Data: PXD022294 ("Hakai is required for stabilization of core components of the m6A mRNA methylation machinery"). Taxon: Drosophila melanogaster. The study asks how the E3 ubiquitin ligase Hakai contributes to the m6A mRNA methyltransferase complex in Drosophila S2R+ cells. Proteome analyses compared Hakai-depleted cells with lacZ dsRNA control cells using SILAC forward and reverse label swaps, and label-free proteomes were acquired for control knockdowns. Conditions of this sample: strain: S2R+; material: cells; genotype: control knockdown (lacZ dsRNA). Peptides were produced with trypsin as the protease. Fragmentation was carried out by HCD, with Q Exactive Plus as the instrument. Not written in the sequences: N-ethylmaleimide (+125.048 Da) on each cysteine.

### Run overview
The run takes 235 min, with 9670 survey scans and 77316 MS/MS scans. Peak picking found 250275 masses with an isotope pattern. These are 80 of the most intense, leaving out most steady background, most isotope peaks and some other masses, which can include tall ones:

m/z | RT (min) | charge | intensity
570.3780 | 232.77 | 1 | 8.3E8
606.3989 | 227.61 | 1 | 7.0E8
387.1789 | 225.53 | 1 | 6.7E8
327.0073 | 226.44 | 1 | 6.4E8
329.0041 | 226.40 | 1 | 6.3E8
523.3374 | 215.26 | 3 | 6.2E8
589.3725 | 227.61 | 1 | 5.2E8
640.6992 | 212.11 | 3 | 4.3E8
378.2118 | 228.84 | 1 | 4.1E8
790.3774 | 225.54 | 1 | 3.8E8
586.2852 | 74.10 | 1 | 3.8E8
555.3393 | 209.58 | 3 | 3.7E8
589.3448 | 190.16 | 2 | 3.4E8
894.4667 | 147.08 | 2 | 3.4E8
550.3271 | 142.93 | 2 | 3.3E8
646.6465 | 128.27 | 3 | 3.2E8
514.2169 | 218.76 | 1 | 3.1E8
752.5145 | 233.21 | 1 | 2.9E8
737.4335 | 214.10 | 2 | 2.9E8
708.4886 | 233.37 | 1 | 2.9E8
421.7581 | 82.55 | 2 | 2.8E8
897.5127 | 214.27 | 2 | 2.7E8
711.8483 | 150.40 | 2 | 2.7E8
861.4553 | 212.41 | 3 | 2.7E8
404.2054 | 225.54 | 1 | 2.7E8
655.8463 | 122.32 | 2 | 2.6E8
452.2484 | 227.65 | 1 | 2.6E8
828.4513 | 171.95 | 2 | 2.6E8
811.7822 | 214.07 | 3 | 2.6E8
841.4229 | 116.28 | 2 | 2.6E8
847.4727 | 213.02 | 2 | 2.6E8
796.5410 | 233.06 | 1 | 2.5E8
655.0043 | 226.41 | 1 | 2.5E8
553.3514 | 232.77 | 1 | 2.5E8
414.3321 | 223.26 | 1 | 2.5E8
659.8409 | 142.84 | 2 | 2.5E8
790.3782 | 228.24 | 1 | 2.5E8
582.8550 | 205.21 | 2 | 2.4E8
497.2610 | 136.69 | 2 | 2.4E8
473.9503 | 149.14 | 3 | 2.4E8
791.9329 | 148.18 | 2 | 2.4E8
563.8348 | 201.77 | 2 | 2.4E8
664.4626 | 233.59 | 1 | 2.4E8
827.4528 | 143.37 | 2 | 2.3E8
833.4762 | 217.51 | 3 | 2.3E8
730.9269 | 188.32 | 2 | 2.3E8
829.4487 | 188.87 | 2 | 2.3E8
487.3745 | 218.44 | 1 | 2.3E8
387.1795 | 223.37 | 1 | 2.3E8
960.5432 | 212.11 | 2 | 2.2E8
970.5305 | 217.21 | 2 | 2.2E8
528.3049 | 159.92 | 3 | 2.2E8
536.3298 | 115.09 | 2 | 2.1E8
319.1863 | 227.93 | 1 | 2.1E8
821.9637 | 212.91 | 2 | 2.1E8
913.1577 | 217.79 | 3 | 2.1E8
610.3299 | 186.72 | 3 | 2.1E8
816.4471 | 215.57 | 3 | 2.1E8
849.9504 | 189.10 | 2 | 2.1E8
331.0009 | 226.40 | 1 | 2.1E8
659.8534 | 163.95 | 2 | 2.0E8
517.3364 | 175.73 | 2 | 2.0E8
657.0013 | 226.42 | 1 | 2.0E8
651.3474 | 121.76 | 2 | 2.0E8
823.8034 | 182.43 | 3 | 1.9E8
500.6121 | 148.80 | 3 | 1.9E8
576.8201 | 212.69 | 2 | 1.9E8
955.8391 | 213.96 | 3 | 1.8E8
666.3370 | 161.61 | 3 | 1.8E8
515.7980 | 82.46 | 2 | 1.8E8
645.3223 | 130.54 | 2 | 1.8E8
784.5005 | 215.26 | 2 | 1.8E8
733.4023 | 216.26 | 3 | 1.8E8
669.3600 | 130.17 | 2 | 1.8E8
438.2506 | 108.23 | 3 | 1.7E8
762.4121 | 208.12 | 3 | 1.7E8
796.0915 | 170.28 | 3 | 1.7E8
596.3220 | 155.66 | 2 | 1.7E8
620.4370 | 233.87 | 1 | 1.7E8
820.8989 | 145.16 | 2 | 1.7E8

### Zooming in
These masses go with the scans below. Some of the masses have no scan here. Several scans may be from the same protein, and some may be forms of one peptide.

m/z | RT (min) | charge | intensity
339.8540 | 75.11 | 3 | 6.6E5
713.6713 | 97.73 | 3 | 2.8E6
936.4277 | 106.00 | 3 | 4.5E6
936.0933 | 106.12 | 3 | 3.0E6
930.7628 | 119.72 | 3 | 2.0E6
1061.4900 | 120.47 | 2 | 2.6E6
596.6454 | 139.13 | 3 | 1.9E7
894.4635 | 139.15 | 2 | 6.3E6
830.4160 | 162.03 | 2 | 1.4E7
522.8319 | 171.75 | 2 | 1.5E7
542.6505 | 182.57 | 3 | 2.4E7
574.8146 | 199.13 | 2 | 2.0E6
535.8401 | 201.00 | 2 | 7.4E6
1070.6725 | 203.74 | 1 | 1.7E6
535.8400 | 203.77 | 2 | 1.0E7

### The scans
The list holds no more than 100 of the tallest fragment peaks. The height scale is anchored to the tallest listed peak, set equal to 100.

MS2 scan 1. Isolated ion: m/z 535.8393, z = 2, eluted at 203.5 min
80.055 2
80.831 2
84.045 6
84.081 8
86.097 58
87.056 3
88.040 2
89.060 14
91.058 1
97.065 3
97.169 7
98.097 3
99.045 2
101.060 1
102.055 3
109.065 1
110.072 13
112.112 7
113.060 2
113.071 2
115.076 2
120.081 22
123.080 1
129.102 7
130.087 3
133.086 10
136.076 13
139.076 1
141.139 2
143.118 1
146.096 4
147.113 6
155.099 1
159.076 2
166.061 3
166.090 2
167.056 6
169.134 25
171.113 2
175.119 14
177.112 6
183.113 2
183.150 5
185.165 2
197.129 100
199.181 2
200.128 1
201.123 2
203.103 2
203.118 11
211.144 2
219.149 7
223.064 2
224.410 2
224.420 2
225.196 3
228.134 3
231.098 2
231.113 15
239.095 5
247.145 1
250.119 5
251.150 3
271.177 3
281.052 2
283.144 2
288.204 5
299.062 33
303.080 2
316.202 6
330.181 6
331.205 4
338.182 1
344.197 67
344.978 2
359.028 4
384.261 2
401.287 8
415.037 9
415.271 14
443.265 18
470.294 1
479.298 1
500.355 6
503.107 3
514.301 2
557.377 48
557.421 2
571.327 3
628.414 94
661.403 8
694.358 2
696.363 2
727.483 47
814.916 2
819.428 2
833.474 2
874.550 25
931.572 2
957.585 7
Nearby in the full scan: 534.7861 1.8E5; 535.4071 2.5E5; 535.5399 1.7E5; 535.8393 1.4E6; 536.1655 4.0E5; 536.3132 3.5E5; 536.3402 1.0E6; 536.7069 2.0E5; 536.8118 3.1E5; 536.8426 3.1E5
Interpreted peaks:
b2+: 197.129
y6+: 628.414
b3+: 344.197
Imm-L/I: 86.097
y5+: 557.377
y7+: 727.483
a2+: 169.134
y8+: 874.550
Imm-F: 120.081
b4+: 443.265
a4+: 415.271
y1+: 175.119
y3+: 401.287
a1+: 112.112
FV-CO internal: 219.149
a3+: 316.202
y4+: 500.355
y2+: 288.204
y2-NH3+: 271.177
VAG internal: 228.134
b6+: 571.327
b5+: 514.301
VA internal: 171.113
y9+: 931.572
y3-NH3+: 384.261
VA-CO internal: 143.118
FV internal: 247.145
Call: (+26)-LGFVAGVILR [strong, 85%]; other [very weak, 15%]

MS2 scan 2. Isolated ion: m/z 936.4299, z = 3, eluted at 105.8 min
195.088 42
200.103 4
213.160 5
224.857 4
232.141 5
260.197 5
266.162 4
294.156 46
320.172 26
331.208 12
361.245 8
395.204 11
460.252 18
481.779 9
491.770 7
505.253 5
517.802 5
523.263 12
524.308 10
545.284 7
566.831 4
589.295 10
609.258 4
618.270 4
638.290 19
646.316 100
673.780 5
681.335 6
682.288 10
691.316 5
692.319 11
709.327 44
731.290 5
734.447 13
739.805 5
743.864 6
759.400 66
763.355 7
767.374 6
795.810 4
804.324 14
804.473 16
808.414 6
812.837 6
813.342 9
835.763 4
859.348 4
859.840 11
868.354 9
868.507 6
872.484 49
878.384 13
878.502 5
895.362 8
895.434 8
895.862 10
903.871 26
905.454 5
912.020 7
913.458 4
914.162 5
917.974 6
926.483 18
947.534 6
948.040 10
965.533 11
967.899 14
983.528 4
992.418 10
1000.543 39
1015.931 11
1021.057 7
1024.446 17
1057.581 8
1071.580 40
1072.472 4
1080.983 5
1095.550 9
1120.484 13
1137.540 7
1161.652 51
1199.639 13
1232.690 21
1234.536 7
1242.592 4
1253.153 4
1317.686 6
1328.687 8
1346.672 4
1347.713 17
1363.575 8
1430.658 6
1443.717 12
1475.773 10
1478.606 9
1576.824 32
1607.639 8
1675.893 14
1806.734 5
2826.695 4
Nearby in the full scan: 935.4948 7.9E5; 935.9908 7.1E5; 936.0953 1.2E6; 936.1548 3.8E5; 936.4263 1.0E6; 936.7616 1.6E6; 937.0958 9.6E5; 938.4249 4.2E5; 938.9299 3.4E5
Interpreted peaks:
y6+: 646.316
y7+: 759.400
y8+: 872.484
y10+: 1071.580
y9+: 1000.543
b15++: 903.871
b2+: 320.172
y4+: 460.252
b17++: 1024.446
b13++: 804.324
b16++: 967.899
y11+: 1199.639
b9+: 1120.484
b7+: 878.384
y13+: 1443.717
y3+: 331.208
b5+: 692.319
b17-NH3++: 1015.931
b14-NH3++: 859.840
y5+: 589.295
b11++: 682.288
b15-NH3++ M+1: 895.862
b8+: 992.418
b12+: 1478.606
b14++: 868.354
b11+: 1363.575
b15-NH3++: 895.362
y12+: 1328.687
b13+: 1607.639
b10+: 1234.536
b6+: 763.355
b4+: 545.284
y9-H2O++: 491.770
b15+: 1806.734
b12-NH3++: 731.290
b11-NH3++: 673.780
b18++: 1080.983
b12++: 739.805
QA internal: 200.103
b14-H2O++: 859.348
b10-NH3++: 609.258
b13-NH3++: 795.810
b18-NH3++: 1072.472
Call: RYPQM(ox)ADNQNEDEQAQLLGEEGVR with an M+1 precursor [very strong, 99%]

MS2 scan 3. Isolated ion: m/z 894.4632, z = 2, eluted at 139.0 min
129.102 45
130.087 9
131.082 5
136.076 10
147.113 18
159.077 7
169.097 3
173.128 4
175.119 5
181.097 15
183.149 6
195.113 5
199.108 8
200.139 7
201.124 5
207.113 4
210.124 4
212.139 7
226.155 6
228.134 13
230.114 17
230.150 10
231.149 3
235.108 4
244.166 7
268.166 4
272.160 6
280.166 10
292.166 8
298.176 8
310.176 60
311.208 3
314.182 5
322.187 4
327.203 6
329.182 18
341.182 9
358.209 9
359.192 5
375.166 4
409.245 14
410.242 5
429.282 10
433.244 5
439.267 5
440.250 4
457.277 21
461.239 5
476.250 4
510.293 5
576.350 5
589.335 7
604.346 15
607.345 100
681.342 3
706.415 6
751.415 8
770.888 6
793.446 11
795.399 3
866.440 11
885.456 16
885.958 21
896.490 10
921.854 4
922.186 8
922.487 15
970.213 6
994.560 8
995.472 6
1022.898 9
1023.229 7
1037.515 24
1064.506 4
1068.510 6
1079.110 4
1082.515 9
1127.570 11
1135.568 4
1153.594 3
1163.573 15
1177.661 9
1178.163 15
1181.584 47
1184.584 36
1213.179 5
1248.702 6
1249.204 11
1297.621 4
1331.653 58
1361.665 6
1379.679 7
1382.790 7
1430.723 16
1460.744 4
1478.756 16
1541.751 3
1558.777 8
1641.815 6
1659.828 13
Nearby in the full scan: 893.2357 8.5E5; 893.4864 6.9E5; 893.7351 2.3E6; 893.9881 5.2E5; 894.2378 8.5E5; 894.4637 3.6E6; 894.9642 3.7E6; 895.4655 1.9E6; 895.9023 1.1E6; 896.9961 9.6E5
Interpreted peaks:
y5+: 607.345
y2+: 310.176
y11+: 1331.653
b10+: 1181.584
y1-H2O+: 129.102
y10+: 1184.584
y9+: 1037.515
prec-NH3++: 885.958
b4+: 457.277
TQV internal: 329.182
y1+: 147.113
TQ internal: 230.114
b13+: 1478.756
prec-H2O++: 885.456
y12+: 1430.723
b5+: 604.346
y8+: 922.487
PT-H2O internal: 181.097
b10-H2O+: 1163.573
y3+: 409.245
QV internal: 228.134
y14+: 1659.828
b7+: 866.440
y7+: 793.446
a4+: 429.282
b2+: 230.150
Imm-Y: 136.076
VPT-H2O internal: 280.166
y1-NH3+: 130.087
b3+: 358.209
b9+: 1082.515
b3-NH3+: 341.182
b6+: 751.415
y2-H2O+: 292.166
y13+: 1558.777
PT internal: 199.108
VPT internal: 298.176
b12+: 1379.679
b2-H2O+: 212.139
QV-CO internal: 200.139
y5-H2O+: 589.335
y6+: 706.415
b12-H2O+: 1361.665
y13-H2O++: 770.888
b14+: 1641.815
PTVY internal: 461.239
a5+: 576.350
b4-H2O+: 439.267
TV internal: 201.124
y4+: 510.293
b9-H2O+: 1064.506
TV-CO internal: 173.128
TQVF internal: 476.250
b13-H2O+: 1460.744
b4-NH3+: 440.250
b12-H2O++: 681.342
y13-NH3+: 1541.751
a10+: 1153.594
Call: KTQVFFDESVPTVYK [very strong, 99%]

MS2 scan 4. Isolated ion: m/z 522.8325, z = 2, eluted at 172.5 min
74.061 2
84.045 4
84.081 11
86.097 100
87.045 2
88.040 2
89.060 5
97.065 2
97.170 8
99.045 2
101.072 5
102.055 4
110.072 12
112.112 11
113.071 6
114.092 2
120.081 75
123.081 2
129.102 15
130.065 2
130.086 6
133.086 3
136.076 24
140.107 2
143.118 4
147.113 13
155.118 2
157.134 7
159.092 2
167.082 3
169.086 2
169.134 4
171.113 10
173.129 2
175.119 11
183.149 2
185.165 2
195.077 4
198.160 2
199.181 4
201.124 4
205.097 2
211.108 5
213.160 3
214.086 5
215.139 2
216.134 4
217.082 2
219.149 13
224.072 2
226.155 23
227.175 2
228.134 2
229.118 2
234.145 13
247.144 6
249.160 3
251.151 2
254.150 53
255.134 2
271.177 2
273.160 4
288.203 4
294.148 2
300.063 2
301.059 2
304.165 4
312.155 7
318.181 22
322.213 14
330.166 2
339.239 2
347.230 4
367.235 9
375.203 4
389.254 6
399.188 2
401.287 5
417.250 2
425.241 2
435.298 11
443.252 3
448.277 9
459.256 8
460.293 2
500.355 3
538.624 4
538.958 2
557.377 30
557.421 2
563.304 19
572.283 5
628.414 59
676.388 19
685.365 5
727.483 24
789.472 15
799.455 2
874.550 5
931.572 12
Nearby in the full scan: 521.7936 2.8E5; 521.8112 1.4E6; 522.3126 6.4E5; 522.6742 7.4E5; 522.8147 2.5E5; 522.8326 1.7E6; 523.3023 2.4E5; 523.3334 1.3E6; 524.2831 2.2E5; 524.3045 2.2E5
Relative to scan 1, the neutral mass is about 26.01 Da lighter. Recurring here: scan 1's y2+, y3+, y4+, y5+, y6+, y7+, y8+ and y9+. Shifted by that mass: that scan's b2+ to 171.113, b3+ to 318.181, b4+ to 417.250.
Interpreted peaks:
Imm-L/I: 86.097
Imm-F: 120.081
y6+: 628.414
y5+: 557.377
y7+: 727.483
b3+: 318.181
FV-CO internal: 219.149
y9+: 931.572
y1+: 175.119
b2+: 171.113
FV internal: 247.144
a4+: 389.254
y3+: 401.287
y8+: 874.550
GFV internal: 304.165
IL-CO internal: 199.181
y2+: 288.203
GFVA internal: 375.203
a2+: 143.118
y4+: 500.355
VI internal: 213.160
VI-CO internal: 185.165
y2-NH3+: 271.177
GF internal: 205.097
b4+: 417.250
IL internal: 227.175
VAG internal: 228.134
Call: LGFVAGVILR [very strong, 99%]

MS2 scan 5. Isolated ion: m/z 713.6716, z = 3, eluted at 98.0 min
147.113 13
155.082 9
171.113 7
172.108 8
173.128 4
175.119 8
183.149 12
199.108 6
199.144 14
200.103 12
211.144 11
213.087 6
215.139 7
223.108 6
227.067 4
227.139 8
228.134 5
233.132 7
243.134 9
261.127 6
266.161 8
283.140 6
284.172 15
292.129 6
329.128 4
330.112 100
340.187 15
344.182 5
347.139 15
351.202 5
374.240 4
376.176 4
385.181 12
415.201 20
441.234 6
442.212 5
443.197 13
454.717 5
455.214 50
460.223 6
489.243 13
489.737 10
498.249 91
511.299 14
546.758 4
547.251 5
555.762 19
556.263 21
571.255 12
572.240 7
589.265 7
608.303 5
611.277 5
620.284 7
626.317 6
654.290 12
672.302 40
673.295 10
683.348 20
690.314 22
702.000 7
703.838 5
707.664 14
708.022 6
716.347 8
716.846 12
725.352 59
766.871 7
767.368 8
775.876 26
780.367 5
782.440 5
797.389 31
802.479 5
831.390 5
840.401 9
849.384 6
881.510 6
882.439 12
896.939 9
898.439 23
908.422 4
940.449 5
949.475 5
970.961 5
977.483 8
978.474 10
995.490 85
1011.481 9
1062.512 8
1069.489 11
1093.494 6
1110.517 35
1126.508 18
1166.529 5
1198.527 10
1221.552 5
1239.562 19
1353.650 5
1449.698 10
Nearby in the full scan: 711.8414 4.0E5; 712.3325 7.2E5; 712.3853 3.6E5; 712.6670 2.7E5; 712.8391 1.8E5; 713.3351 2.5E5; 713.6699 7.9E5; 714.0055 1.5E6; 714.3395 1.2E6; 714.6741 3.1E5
Interpreted peaks:
b3-NH3+: 330.112
y9++: 498.249
y9+: 995.490
y13++: 725.352
PLED internal: 455.214
b6-H2O+: 672.302
y10+: 1110.517
y7+: 797.389
y14++: 775.876
y8+: 898.439
b6+: 690.314
y10++ M+1: 556.263
y6+: 683.348
y11+: 1239.562
y10++: 555.762
b10-H2O+: 1126.508
y2+: 284.172
b3+: 347.139
PLE internal: 340.187
prec-H2O+++: 707.664
y4+: 511.299
b4-NH3+: 443.197
y9-H2O++: 489.243
y1+: 147.113
y13-NH3++: 716.846
b5-H2O+: 571.255
PL-CO internal: 183.149
b2+: 200.103
b8-H2O+: 882.439
PL internal: 211.144
y13+: 1449.698
y9-NH3++: 489.737
IE internal: 243.134
b9-H2O+: 1011.481
y15++: 840.401
y16++: 896.939
a2+: 172.108
y9-H2O+: 977.483
y13-H2O++: 716.347
y2-H2O+: 266.161
y14-NH3++: 767.368
y14-H2O++: 766.871
M(ox)I-CO internal: 233.132
b5-NH3+: 572.240
IE-CO internal: 215.139
b5+: 589.265
TP-CO internal: 171.113
y11++: 620.284
b6-CH4SO+: 626.317
TP internal: 199.108
y10-NH3+: 1093.494
M(ox)I internal: 261.127
b3-CH4SO+: 283.140
b4+: 460.223
DP internal: 213.087
IETP internal: 441.234
y10-NH3++: 547.251
y7-NH3+: 780.367
QV internal: 228.134
b4-H2O+: 442.212
y15-H2O++: 831.390
y11-H2O+: 1221.552
IET internal: 344.182
y11-H2O++: 611.277
b3-H2O+: 329.128
y10-H2O++: 546.758
Call: QAM(ox)IETPLEDPTNGDQVHK [very strong, 99%]

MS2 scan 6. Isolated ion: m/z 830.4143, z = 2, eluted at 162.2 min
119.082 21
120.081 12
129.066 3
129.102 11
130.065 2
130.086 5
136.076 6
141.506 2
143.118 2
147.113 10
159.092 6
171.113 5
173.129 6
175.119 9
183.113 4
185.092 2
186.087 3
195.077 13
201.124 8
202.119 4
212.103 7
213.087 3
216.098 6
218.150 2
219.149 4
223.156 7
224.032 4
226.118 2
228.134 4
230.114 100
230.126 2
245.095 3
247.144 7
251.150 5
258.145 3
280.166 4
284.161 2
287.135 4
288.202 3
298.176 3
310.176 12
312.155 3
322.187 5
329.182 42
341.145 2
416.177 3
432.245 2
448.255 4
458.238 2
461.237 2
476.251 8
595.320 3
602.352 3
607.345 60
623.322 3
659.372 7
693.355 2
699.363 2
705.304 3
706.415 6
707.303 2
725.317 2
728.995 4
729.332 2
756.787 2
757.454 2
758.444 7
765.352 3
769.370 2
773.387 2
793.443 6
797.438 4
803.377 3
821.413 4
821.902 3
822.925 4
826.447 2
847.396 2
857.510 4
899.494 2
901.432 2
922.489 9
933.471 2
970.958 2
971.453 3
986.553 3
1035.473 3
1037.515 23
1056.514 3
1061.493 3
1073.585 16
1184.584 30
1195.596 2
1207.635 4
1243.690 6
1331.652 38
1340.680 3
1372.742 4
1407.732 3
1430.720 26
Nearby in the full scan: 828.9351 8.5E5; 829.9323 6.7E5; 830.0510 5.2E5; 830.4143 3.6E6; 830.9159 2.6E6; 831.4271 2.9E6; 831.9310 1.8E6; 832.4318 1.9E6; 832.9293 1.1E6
Compared with scan 3, the neutral mass is about 128.10 Da lighter. The peaks in common include scan 3's y5+, y6+, y7+, y8+, y9+, y10+, y11+ and y12+. Shifted by that mass: scan 3's b3+ to 230.114 (b2+ here), b4+ to 329.182 (b3+ here), b5+ to 476.251 (b4+ here), b6+ to 623.322 (b5+ here).
Interpreted peaks:
b2+: 230.114
y5+: 607.345
b3+: 329.182
y11+: 1331.652
y10+: 1184.584
y12+: 1430.720
y9+: 1037.515
y2+: 310.176
Imm-F: 120.081
y1-H2O+: 129.102
y1+: 147.113
y8+: 922.489
b4+: 476.251
TV internal: 201.124
VF internal: 247.144
b2-H2O+: 212.103
y6+: 706.415
TV-CO internal: 173.129
y7+: 793.443
Imm-Y: 136.076
y1-NH3+: 130.086
VPT-H2O internal: 280.166
a2+: 202.119
QV internal: 228.134
a4+: 448.255
TV-H2O internal: 183.113
VF-CO internal: 219.149
prec-H2O++: 821.413
b2-NH3+: 213.087
b3-NH3+: 312.155
VPT internal: 298.176
b5+: 623.322
b9-H2O+: 1035.473
prec-NH3++: 821.902
a5+: 595.320
SVP internal: 284.161
PTVY internal: 461.237
b4-H2O+: 458.238
Call: TQVFFDESVPTVYK [very strong, 99%]

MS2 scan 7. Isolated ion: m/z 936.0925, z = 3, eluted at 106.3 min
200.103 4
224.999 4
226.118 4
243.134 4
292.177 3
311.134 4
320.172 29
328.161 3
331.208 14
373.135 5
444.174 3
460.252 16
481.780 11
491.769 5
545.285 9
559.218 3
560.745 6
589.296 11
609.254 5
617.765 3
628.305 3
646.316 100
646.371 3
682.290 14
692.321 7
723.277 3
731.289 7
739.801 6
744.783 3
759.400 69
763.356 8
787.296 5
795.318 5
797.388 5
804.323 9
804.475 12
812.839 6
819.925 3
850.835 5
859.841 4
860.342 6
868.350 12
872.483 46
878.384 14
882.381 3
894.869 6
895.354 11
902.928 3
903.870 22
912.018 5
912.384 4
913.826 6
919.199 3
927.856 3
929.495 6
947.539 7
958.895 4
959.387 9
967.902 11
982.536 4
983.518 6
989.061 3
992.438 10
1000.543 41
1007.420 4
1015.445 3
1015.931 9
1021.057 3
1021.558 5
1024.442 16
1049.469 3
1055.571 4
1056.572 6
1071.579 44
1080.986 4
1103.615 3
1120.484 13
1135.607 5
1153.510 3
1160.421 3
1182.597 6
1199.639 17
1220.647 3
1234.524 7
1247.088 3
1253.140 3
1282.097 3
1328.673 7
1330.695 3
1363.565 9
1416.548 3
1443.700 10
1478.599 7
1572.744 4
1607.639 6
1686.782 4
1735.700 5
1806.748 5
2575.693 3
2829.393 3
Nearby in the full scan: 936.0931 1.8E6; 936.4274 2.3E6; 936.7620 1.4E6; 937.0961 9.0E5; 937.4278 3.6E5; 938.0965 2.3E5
Interpreted peaks:
y6+: 646.316
y7+: 759.400
y8+: 872.483
y10+: 1071.579
y9+: 1000.543
b2+: 320.172
b15++: 903.870
y11+: 1199.639
b17++: 1024.442
y4+: 460.252
b7+: 878.384
y3+: 331.208
b11++: 682.290
b9+: 1120.484
b14++: 868.350
y5+: 589.296
b15-NH3++: 895.354
b16++: 967.902
y13+: 1443.700
b17-NH3++: 1015.931
b13++: 804.323
b4+: 545.285
b16-NH3++: 959.387
b11+: 1363.565
b6+: 763.356
b12+: 1478.599
b5+: 692.321
b12-NH3++: 731.289
y12+: 1328.673
b10+: 1234.524
b13+: 1607.639
y9-NH3+: 983.518
b9++: 560.745
b12++: 739.801
b15-H2O++: 894.869
b14-NH3++ M+1: 860.342
b10-NH3++: 609.254
b14+: 1735.700
y9-H2O++: 491.769
b13-H2O++: 795.318
b15+: 1806.748
DEQ internal: 373.135
b14-NH3++: 859.841
b16-H2O++: 958.895
y14+: 1572.744
b18++: 1080.986
QA internal: 200.103
y15+: 1686.782
PQ internal: 226.118
y9-H2O+: 982.536
a2+: 292.177
y19-NH3++: 1049.469
y6-H2O+: 628.305
QAQ internal: 328.161
PQM(ox)AD internal: 559.218
b10++: 617.765
DEQA internal: 444.174
b17-H2O++: 1015.445
Call: RYPQM(ox)ADNQNEDEQAQLLGEEGVR [very strong, 99%]

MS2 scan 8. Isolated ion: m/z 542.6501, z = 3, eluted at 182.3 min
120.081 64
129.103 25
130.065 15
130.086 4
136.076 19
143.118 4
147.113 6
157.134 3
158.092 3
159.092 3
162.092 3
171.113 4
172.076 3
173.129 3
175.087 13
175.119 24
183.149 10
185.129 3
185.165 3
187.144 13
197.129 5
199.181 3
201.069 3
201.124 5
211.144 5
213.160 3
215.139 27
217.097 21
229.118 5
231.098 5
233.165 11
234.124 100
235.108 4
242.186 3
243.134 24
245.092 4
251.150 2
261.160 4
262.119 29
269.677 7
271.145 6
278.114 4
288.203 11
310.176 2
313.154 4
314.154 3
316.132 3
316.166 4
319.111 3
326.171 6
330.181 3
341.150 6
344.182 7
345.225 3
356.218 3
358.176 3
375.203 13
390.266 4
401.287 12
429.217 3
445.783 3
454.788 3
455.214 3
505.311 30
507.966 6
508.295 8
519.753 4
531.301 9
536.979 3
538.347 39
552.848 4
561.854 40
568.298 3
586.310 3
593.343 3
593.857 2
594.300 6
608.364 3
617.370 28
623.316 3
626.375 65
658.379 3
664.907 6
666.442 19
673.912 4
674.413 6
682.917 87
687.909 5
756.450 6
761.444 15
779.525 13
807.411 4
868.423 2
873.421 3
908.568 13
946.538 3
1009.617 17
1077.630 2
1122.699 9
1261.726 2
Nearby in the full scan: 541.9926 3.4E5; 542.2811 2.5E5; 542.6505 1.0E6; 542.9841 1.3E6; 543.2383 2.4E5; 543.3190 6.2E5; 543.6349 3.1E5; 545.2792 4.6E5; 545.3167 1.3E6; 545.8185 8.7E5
Interpreted peaks:
a2+: 234.124
y11++: 682.917
y10++: 626.375
Imm-F: 120.081
y9++: 561.854
y4+: 538.347
y8++: 505.311
b2+: 262.119
y10-H2O++: 617.370
LT internal: 215.139
LE internal: 243.134
y1+: 175.119
y5+: 666.442
y8+: 1009.617
LT-CO internal: 187.144
b3+: 375.203
y6+: 779.525
y7+: 908.568
y3+: 401.287
y2+: 288.203
y9+: 1122.699
ELT internal: 344.182
y4++: 269.677
ELT-H2O internal: 326.171
y12++: 756.450
LT-H2O internal: 197.129
TE internal: 231.098
y4-NH3++: 261.160
y6++: 390.266
y9-H2O++: 552.848
b2-NH3+: 245.092
y11-H2O++: 673.912
y7-H2O++: 445.783
LK internal: 242.186
y7++: 454.788
prec-NH3+++: 536.979
b3-NH3+: 358.176
LEL internal: 356.218
y1-NH3+: 158.092
HI internal: 251.150
Call: NFLELTELKHILR [very strong, 99%]

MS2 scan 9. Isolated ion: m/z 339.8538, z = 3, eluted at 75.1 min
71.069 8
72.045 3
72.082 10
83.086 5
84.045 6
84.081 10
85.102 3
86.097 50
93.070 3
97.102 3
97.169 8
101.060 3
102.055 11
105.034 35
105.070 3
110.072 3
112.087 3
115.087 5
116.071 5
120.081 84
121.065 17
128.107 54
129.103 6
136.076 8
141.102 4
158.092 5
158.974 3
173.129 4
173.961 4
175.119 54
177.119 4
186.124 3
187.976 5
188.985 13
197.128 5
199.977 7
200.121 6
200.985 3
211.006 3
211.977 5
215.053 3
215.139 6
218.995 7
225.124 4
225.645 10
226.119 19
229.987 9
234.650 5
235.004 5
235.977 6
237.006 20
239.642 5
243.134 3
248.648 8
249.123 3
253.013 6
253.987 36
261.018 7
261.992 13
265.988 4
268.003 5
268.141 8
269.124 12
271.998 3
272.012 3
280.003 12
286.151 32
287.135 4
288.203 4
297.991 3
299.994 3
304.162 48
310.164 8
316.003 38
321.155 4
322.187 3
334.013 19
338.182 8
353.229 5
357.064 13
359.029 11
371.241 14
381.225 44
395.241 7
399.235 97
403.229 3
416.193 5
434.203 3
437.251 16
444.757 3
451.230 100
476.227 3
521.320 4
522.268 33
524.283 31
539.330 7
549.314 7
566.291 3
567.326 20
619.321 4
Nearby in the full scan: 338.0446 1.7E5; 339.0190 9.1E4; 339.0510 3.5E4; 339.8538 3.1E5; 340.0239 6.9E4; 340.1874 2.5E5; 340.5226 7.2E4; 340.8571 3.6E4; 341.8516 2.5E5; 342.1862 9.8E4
Interpreted peaks:
y3+: 451.230
b3+: 399.235
Imm-F: 120.081
y1+: 175.119
Imm-L/I: 86.097
y2+: 304.162
b3-H2O+: 381.225
y4+: 522.268
b2+: 286.151
b5+: 567.326
y3++: 226.119
a3+: 371.241
b2-NH3+: 269.124
a1+: 102.055
y5++: 310.164
b4++: 248.648
b2-H2O+: 268.141
a5+: 539.330
b5-H2O+: 549.314
Imm-E-H2O: 84.045
b3++: 200.121
y1-NH3+: 158.092
b4-H2O++: 239.642
y5+: 619.321
y2-NH3+: 287.135
y7++: 444.757
y3-NH3+: 434.203
Imm-R-NH3: 112.087
Call: ERLPAFER [very strong, 99%]

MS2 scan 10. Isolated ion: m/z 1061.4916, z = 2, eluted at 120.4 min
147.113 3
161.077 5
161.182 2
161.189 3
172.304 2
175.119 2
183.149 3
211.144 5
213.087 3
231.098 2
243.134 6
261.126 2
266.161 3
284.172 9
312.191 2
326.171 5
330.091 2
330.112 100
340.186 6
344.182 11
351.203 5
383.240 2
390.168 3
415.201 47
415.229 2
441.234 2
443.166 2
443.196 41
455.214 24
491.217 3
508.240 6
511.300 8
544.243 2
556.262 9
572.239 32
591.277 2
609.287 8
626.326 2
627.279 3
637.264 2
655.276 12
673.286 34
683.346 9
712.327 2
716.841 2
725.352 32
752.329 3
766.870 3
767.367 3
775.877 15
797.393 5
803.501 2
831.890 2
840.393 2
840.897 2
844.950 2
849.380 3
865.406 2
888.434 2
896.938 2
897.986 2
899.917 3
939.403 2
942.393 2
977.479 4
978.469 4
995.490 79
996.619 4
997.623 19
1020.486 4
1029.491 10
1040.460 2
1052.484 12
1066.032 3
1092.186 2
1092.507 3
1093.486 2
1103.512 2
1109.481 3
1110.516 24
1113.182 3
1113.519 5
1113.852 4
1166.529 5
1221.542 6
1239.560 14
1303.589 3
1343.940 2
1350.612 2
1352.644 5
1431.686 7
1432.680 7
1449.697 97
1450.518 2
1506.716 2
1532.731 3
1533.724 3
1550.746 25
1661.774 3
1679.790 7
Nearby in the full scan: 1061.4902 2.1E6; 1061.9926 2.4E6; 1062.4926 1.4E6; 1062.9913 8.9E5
Against scan 5, this peptide measures about 17.02 Da lighter. Recurring here: that scan's y9+, y10+, y11+, y13+, y13++, y14++, y15++ and y16++. Shifted by that mass: that scan's b3+ to 330.112, b4+ to 443.196, b5+ to 572.239, b6+ to 673.286.
Interpreted peaks:
b3+: 330.112
y13+: 1449.697
y9+: 995.490
a4+: 415.201
b4+: 443.196
b6+: 673.286
b5+: 572.239
y13++: 725.352
y14+: 1550.746
y10+: 1110.516
PLED internal: 455.214
y14++: 775.877
y11+: 1239.560
prec-H2O++: 1052.484
b6-H2O+: 655.276
IET internal: 344.182
prec-CH4SO++: 1029.491
y2+: 284.172
y6+: 683.346
y4+: 511.300
b6-CH4SO+: 609.287
y13-NH3+: 1432.680
y15+: 1679.790
y13-H2O+: 1431.686
IE internal: 243.134
PLE internal: 340.186
y11-H2O+: 1221.542
b5-CH4SO+: 508.240
y12+: 1352.644
y7+: 797.393
IET-H2O internal: 326.171
PL internal: 211.144
y9-H2O+: 977.479
y9-NH3+: 978.469
b10-H2O+: 1109.481
y14-NH3++: 767.367
y14-NH3+: 1533.724
DP internal: 213.087
y15-H2O+: 1661.774
M(ox)IET internal: 491.217
y2-H2O+: 266.161
y10-H2O+: 1092.507
y14-H2O+: 1532.731
PL-CO internal: 183.149
y1+: 147.113
y14-H2O++: 766.870
b7-H2O+: 752.329
M(ox)IE internal: 390.168
IETP internal: 441.234
y13-NH3++: 716.841
y16-NH3++: 888.434
y3+: 383.240
y10-NH3+: 1093.486
y15-NH3++: 831.890
y5+: 626.326
M(ox)I internal: 261.126
y15++ M+1: 840.897
a5+: 544.243
ET internal: 231.098
b8-H2O+: 865.406
y16++: 896.938
y15++: 840.393
TPL internal: 312.191
Call: (pyro)-QAM(ox)IETPLEDPTNGDQVHK [very strong, 99%]

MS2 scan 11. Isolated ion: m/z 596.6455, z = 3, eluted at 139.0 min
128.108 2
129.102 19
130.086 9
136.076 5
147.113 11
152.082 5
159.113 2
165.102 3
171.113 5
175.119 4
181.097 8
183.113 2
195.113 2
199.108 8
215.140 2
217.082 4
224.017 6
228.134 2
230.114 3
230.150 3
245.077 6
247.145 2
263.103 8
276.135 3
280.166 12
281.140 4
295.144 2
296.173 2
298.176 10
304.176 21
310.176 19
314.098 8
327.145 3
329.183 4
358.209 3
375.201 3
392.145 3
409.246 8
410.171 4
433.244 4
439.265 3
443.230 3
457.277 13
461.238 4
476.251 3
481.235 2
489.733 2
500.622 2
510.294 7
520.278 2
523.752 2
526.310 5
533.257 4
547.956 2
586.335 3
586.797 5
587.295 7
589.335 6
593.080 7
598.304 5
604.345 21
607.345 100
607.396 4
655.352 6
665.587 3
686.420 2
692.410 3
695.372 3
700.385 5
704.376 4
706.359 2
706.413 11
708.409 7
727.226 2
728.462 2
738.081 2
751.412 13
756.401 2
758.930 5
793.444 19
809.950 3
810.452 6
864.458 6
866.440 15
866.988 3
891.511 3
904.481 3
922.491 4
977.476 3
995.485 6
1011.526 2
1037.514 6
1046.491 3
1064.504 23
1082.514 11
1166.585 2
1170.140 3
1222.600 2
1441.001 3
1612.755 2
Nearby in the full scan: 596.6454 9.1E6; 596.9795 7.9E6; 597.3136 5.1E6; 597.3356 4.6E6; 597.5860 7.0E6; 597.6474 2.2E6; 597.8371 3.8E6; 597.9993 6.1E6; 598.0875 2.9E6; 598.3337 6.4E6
Same neutral mass as scan 3, in a different charge state and at about the same time. The peaks in common include scan 3's y2+, y3+, y4+, y5+, y6+, y7+, y8+ and y9+.
Interpreted peaks:
y5+: 607.345
b9-H2O+: 1064.504
b5+: 604.345
y5++: 304.176
y2+: 310.176
y1-H2O+: 129.102
y7+: 793.444
b7+: 866.440
b6+: 751.412
b4+: 457.277
VPT-H2O internal: 280.166
y6+: 706.413
b9+: 1082.514
y1+: 147.113
VPT internal: 298.176
y1-NH3+: 130.086
FD internal: 263.103
PT internal: 199.108
PT-H2O internal: 181.097
y3+: 409.246
y4+: 510.294
DE internal: 245.077
b8+: 995.485
y9+: 1037.514
y5-H2O+: 589.335
Imm-Y: 136.076
PT-CO internal: 171.113
PTVY internal: 461.238
y8+: 922.491
ES internal: 217.082
TQV internal: 329.183
FFD internal: 410.171
b3+: 358.209
b5-H2O+: 586.335
QVF internal: 375.201
FDE internal: 392.145
TQ internal: 230.114
b2+: 230.150
y8-H2O+: 904.481
b8-H2O+: 977.476
TQVF internal: 476.251
b4-H2O+: 439.265
VF internal: 247.145
QV internal: 228.134
FF internal: 295.144
b8-NH3++: 489.733
Call: KTQVFFDESVPTVYK [very strong, 99%]

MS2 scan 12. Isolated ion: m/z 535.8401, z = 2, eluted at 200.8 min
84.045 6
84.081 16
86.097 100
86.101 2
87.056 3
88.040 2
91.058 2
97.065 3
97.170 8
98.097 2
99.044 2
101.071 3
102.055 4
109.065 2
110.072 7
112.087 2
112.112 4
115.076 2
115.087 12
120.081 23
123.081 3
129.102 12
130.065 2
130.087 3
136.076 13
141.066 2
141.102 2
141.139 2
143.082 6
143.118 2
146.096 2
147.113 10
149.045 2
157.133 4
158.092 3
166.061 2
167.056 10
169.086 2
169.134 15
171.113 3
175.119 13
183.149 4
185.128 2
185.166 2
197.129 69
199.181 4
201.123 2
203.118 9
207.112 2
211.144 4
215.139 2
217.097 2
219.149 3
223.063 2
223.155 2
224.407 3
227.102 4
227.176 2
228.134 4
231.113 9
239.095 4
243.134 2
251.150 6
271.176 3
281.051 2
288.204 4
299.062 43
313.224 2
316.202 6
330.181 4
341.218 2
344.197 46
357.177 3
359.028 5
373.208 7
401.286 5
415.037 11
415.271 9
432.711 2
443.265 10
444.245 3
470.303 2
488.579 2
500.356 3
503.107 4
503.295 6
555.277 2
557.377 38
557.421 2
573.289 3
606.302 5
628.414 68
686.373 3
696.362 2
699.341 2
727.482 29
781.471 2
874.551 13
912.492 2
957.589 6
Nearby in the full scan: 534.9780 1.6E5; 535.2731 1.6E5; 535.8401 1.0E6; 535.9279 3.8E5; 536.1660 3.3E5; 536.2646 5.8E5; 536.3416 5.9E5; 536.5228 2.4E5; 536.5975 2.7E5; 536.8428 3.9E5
Same precursor as scan 1, but 3 min earlier. Recurring here: scan 1's y1+, y2+, y3+, y4+, y5+, y6+, y7+ and y8+.
Interpreted peaks:
Imm-L/I: 86.097
b2+: 197.129
y6+: 628.414
b3+: 344.197
y5+: 557.377
y7+: 727.482
Imm-F: 120.081
a2+: 169.134
y1+: 175.119
y8+: 874.551
b4+: 443.265
a4+: 415.271
a3+: 316.202
y3+: 401.286
VAG internal: 228.134
y2+: 288.204
IL-CO internal: 199.181
a1+: 112.112
y4+: 500.356
VA internal: 171.113
y2-NH3+: 271.176
y1-NH3+: 158.092
VA-CO internal: 143.118
AGVI internal: 341.218
IL internal: 227.176
Imm-R-NH3: 112.087
Call: (+26)-LGFVAGVILR [moderate, 75%]; other [very weak, 25%]

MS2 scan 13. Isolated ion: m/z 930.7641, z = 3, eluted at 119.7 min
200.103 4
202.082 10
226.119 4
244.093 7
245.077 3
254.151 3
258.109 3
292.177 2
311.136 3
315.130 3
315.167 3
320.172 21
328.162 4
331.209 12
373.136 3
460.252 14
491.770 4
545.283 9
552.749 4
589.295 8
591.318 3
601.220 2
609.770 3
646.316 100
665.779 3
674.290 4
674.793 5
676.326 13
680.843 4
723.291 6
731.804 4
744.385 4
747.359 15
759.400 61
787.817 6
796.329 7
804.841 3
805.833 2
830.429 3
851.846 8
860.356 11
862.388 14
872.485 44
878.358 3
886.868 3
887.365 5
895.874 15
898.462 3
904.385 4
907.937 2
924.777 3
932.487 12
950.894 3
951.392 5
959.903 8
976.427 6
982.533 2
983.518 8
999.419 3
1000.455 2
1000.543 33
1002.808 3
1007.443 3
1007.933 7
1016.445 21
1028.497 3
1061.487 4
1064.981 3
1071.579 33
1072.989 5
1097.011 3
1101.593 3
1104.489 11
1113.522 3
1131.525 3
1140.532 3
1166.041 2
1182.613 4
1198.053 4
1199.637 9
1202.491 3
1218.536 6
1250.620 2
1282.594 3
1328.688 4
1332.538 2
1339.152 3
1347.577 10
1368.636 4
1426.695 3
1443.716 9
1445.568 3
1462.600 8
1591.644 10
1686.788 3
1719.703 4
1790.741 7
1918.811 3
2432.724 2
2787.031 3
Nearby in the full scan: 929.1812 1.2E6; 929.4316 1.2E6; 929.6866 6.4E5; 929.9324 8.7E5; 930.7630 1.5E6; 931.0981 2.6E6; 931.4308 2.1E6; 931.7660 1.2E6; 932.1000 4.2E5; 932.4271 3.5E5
Relative to scan 7, the neutral mass is about 15.99 Da lighter. The peaks in common include that scan's y7+, y8+, y9+, y10+, y11+, y12+, y13+ and y15+. Shifted by that mass, divided by the ion's charge: scan 7's b5+ to 676.326, b6+ to 747.359, b7+ to 862.388, b9+ to 1104.489, b9++ to 552.749.
Interpreted peaks:
y6+: 646.316
y7+: 759.400
y8+: 872.485
y10+: 1071.579
y9+: 1000.543
b2+: 320.172
b17++: 1016.445
b6+: 747.359
b15++: 895.874
y4+: 460.252
b7+: 862.388
b5+: 676.326
y3+: 331.209
b9+: 1104.489
b14++: 860.356
b13+: 1591.644
b11+: 1347.577
b4+: 545.283
y11+: 1199.637
y13+: 1443.716
b16++: 959.903
y5+: 589.295
b14-NH3++: 851.846
b12+: 1462.600
y9-NH3+: 983.518
b17-NH3++: 1007.933
b13++: 796.329
NE internal: 244.093
b15+: 1790.741
b12-NH3++: 723.291
b10+: 1218.536
b13-NH3++: 787.817
b8+: 976.427
b15-NH3++: 887.365
b18++: 1072.989
b16-NH3++: 951.392
b11++ M+1: 674.793
y12+: 1328.688
b11++: 674.290
y11-NH3+: 1182.613
QA internal: 200.103
b14+: 1719.703
b9++: 552.749
y9-H2O++: 491.770
PQ internal: 226.119
b12++: 731.804
QAQ internal: 328.162
b16-H2O++: 950.894
DEQ internal: 373.136
b16+: 1918.811
b15-H2O++: 886.868
b10++: 609.770
b12-NH3+: 1445.568
EQ internal: 258.109
y11-H2O++: 591.318
b17-H2O++: 1007.443
ED internal: 245.077
y15+: 1686.788
b11-NH3++: 665.779
a2+: 292.177
y9-H2O+: 982.533
y16++: 907.937
Call: RYPQMADNQNEDEQAQLLGEEGVR [very strong, 99%]

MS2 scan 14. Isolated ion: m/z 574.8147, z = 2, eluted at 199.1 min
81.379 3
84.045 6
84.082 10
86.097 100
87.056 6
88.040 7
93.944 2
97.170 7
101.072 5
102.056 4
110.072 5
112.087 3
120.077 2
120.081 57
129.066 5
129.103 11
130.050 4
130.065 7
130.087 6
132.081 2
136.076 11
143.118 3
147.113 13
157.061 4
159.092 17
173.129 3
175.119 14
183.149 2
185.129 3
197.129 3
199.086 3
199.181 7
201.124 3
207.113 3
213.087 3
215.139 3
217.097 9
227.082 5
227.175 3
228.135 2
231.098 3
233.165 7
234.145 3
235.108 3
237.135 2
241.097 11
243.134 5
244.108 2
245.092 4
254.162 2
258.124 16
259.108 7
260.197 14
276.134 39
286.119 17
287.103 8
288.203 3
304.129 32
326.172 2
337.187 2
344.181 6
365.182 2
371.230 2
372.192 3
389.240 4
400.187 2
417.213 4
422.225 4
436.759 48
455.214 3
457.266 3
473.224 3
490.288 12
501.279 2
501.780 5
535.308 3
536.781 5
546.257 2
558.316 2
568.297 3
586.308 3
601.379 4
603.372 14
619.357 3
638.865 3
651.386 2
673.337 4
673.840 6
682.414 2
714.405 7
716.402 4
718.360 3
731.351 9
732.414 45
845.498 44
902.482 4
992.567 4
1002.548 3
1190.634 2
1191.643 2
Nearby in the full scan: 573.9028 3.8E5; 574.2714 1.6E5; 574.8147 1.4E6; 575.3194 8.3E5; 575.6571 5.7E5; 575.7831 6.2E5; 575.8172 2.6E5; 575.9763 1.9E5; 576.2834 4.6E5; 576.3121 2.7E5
Interpreted peaks:
Imm-L/I: 86.097
Imm-F: 120.081
y6+: 732.414
y7+: 845.498
a2+: 276.134
b2+: 304.129
b2-H2O+: 286.119
y2+: 260.197
y5+: 603.372
y1+: 147.113
y4+: 490.288
y1-H2O+: 129.103
Imm-K-NH3: 84.082
b2-NH3+: 287.103
y6-H2O+: 714.405
Imm-E-H2O: 84.045
ELT internal: 344.181
Imm-N: 87.056
y1-NH3+: 130.087
LE internal: 243.134
a1+: 129.066
y3+: 389.240
b1+: 157.061
Imm-E: 102.056
y8+: 992.567
b3+: 417.213
ELTE internal: 473.224
TE internal: 231.098
LT internal: 215.139
TE-H2O internal: 213.087
LELT internal: 457.266
LT-H2O internal: 197.129
y4-NH3++: 237.135
y3-H2O+: 371.230
b4+: 546.257
ELT-H2O internal: 326.172
b3-NH3+: 400.187
Call: (ac)-NFLELTELK [moderate, 75%]; other [very weak, 25%]

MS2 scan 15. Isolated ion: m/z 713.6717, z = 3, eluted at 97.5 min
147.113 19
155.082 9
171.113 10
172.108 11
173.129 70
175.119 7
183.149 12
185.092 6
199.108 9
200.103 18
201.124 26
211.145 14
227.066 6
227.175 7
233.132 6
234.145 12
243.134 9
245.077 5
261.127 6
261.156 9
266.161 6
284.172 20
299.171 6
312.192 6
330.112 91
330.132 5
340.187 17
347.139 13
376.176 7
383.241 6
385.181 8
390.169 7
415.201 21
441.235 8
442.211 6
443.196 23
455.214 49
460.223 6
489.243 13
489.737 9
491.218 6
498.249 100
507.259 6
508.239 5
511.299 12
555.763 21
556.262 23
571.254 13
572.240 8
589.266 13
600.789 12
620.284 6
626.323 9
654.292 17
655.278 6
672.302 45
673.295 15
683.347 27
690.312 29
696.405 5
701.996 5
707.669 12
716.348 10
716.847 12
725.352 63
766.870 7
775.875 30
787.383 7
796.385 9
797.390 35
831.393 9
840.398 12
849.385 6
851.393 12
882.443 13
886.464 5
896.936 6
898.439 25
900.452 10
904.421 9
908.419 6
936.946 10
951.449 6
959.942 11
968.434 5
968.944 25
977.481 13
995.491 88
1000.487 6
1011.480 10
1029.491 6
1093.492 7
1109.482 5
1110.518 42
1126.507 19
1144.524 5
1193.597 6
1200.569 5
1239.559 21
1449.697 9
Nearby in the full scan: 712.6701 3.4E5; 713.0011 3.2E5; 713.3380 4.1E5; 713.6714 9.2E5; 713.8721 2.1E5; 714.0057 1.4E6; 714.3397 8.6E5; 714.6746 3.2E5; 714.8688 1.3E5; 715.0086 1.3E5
Same precursor as scan 5 and at about the same time. The peaks in common include that scan's y10++, y11+, y11++, y13+, y13++, y14++, y15++ and y16++.
Interpreted peaks:
y9++: 498.249
b3-NH3+: 330.112
y9+: 995.491
y13++: 725.352
PLED internal: 455.214
b6-H2O+: 672.302
y10+: 1110.518
y7+: 797.390
y14++: 775.875
b6+: 690.312
y6+: 683.347
y8+: 898.439
y10++ M+1: 556.262
b4-NH3+: 443.196
y11+: 1239.559
y10++: 555.763
y2+: 284.172
b10-H2O+: 1126.507
y1+: 147.113
b2+: 200.103
PLE internal: 340.187
PL internal: 211.145
b5-H2O+: 571.254
b8-H2O+: 882.443
b3+: 347.139
y9-H2O++: 489.243
b5+: 589.266
y9-H2O+: 977.481
y15++: 840.398
PL-CO internal: 183.149
prec-H2O+++: 707.669
y4+: 511.299
y13-H2O++ M+1: 716.847
a2+: 172.108
b9-H2O+: 1011.480
y13-H2O++: 716.348
b8+: 900.452
TP-CO internal: 171.113
TP internal: 199.108
y9-NH3++: 489.737
IE internal: 243.134
y13+: 1449.697
y5+: 626.323
y15-H2O++: 831.393
b5-NH3+: 572.240
IETP internal: 441.235
M(ox)IE internal: 390.169
y14-H2O++: 766.870
y10-NH3+: 1093.492
b4+: 460.223
b9+: 1029.491
M(ox)IET internal: 491.218
y2-H2O+: 266.161
y3+: 383.241
b4-H2O+: 442.211
TPL internal: 312.192
y11++: 620.284
y16++: 896.936
M(ox)I-CO internal: 233.132
M(ox)I internal: 261.127
ED-H2O internal: 227.066
ED internal: 245.077
b10+: 1144.524
Call: QAM(ox)IETPLEDPTNGDQVHK [very strong, 99%]

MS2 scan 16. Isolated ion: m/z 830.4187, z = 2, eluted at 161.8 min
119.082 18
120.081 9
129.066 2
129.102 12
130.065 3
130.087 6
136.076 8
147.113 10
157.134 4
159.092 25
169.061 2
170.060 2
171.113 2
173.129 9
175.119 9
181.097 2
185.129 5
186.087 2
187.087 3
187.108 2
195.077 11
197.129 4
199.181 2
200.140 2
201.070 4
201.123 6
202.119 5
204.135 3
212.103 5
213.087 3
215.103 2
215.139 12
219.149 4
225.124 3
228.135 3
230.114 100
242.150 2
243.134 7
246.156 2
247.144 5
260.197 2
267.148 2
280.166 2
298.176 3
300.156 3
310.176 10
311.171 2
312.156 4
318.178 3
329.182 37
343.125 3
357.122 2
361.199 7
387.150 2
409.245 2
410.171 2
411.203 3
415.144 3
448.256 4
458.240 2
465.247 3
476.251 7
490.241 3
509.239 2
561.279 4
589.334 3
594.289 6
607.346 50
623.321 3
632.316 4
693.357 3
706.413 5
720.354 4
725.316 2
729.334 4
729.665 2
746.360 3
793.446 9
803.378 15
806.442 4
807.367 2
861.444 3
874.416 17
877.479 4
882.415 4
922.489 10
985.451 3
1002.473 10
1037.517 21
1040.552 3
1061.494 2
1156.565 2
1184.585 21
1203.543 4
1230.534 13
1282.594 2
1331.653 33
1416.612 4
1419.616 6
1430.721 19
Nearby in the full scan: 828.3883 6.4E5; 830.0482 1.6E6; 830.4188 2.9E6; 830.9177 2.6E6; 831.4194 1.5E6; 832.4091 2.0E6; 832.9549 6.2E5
The same precursor as scan 6 and at about the same time. Shared peaks include scan 6's y5+, y6+, y7+, y8+, y9+, y10+, y11+ and y12+.
Interpreted peaks:
b2+: 230.114
y5+: 607.346
b3+: 329.182
y11+: 1331.653
y10+: 1184.585
y9+: 1037.517
y12+: 1430.721
y1-H2O+: 129.102
y8+: 922.489
y2+: 310.176
y1+: 147.113
Imm-F: 120.081
TV-CO internal: 173.129
y7+: 793.446
Imm-Y: 136.076
b4+: 476.251
y1-NH3+: 130.087
TV internal: 201.123
VF internal: 247.144
y6+: 706.413
b2-H2O+: 212.103
a2+: 202.119
VF-CO internal: 219.149
a4+: 448.256
VP internal: 197.129
b3-NH3+: 312.156
b2-NH3+: 213.087
QV internal: 228.135
VPT internal: 298.176
b5+: 623.321
y5-H2O+: 589.334
b3-H2O+: 311.171
QV-CO internal: 200.140
FFD internal: 410.171
y3+: 409.245
SV internal: 187.108
VPT-H2O internal: 280.166
b4-H2O+: 458.240
VFFD internal: 509.239
Call: TQVFFDESVPTVYK [very strong, 99%]

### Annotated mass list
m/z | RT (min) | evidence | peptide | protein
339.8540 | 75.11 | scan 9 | ERLPAFER | Vha100-1
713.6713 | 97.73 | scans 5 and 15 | QAM(ox)IETPLEDPTNGDQVHK | Vha100-1
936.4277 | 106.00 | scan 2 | RYPQM(ox)ADNQNEDEQAQLLGEEGVR with an M+1 precursor | Vha100-1
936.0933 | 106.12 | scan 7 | RYPQM(ox)ADNQNEDEQAQLLGEEGVR | Vha100-1
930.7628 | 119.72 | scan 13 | RYPQMADNQNEDEQAQLLGEEGVR | Vha100-1
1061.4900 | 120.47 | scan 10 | (pyro)-QAM(ox)IETPLEDPTNGDQVHK | Vha100-1
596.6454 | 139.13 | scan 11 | KTQVFFDESVPTVYK | Vha100-1
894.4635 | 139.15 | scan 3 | KTQVFFDESVPTVYK | Vha100-1
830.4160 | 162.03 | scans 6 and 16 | TQVFFDESVPTVYK | Vha100-1
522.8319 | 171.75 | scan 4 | LGFVAGVILR | Vha100-1
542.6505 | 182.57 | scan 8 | NFLELTELKHILR | Vha100-1
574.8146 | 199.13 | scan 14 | (ac)-NFLELTELK (uncertain) | Vha100-1, if the peptide is right
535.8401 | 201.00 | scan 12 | (+26)-LGFVAGVILR (uncertain) | Vha100-1, if the peptide is right
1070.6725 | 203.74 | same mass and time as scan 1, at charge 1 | (+26)-LGFVAGVILR | Vha100-1
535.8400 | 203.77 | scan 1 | (+26)-LGFVAGVILR | Vha100-1

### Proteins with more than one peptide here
- Scans 1, 2, 3, 4, 5, 6, 7, 8, 9, 10, 11, 13, 15 and 16: 7 peptides of V-type proton ATPase subunit a (Vha100-1, Q9XZ10). These scans cover residues 121-148, 160-183, 193-210 and 224-242 of its 855 residues. Scans 12 and 14 may belong here too.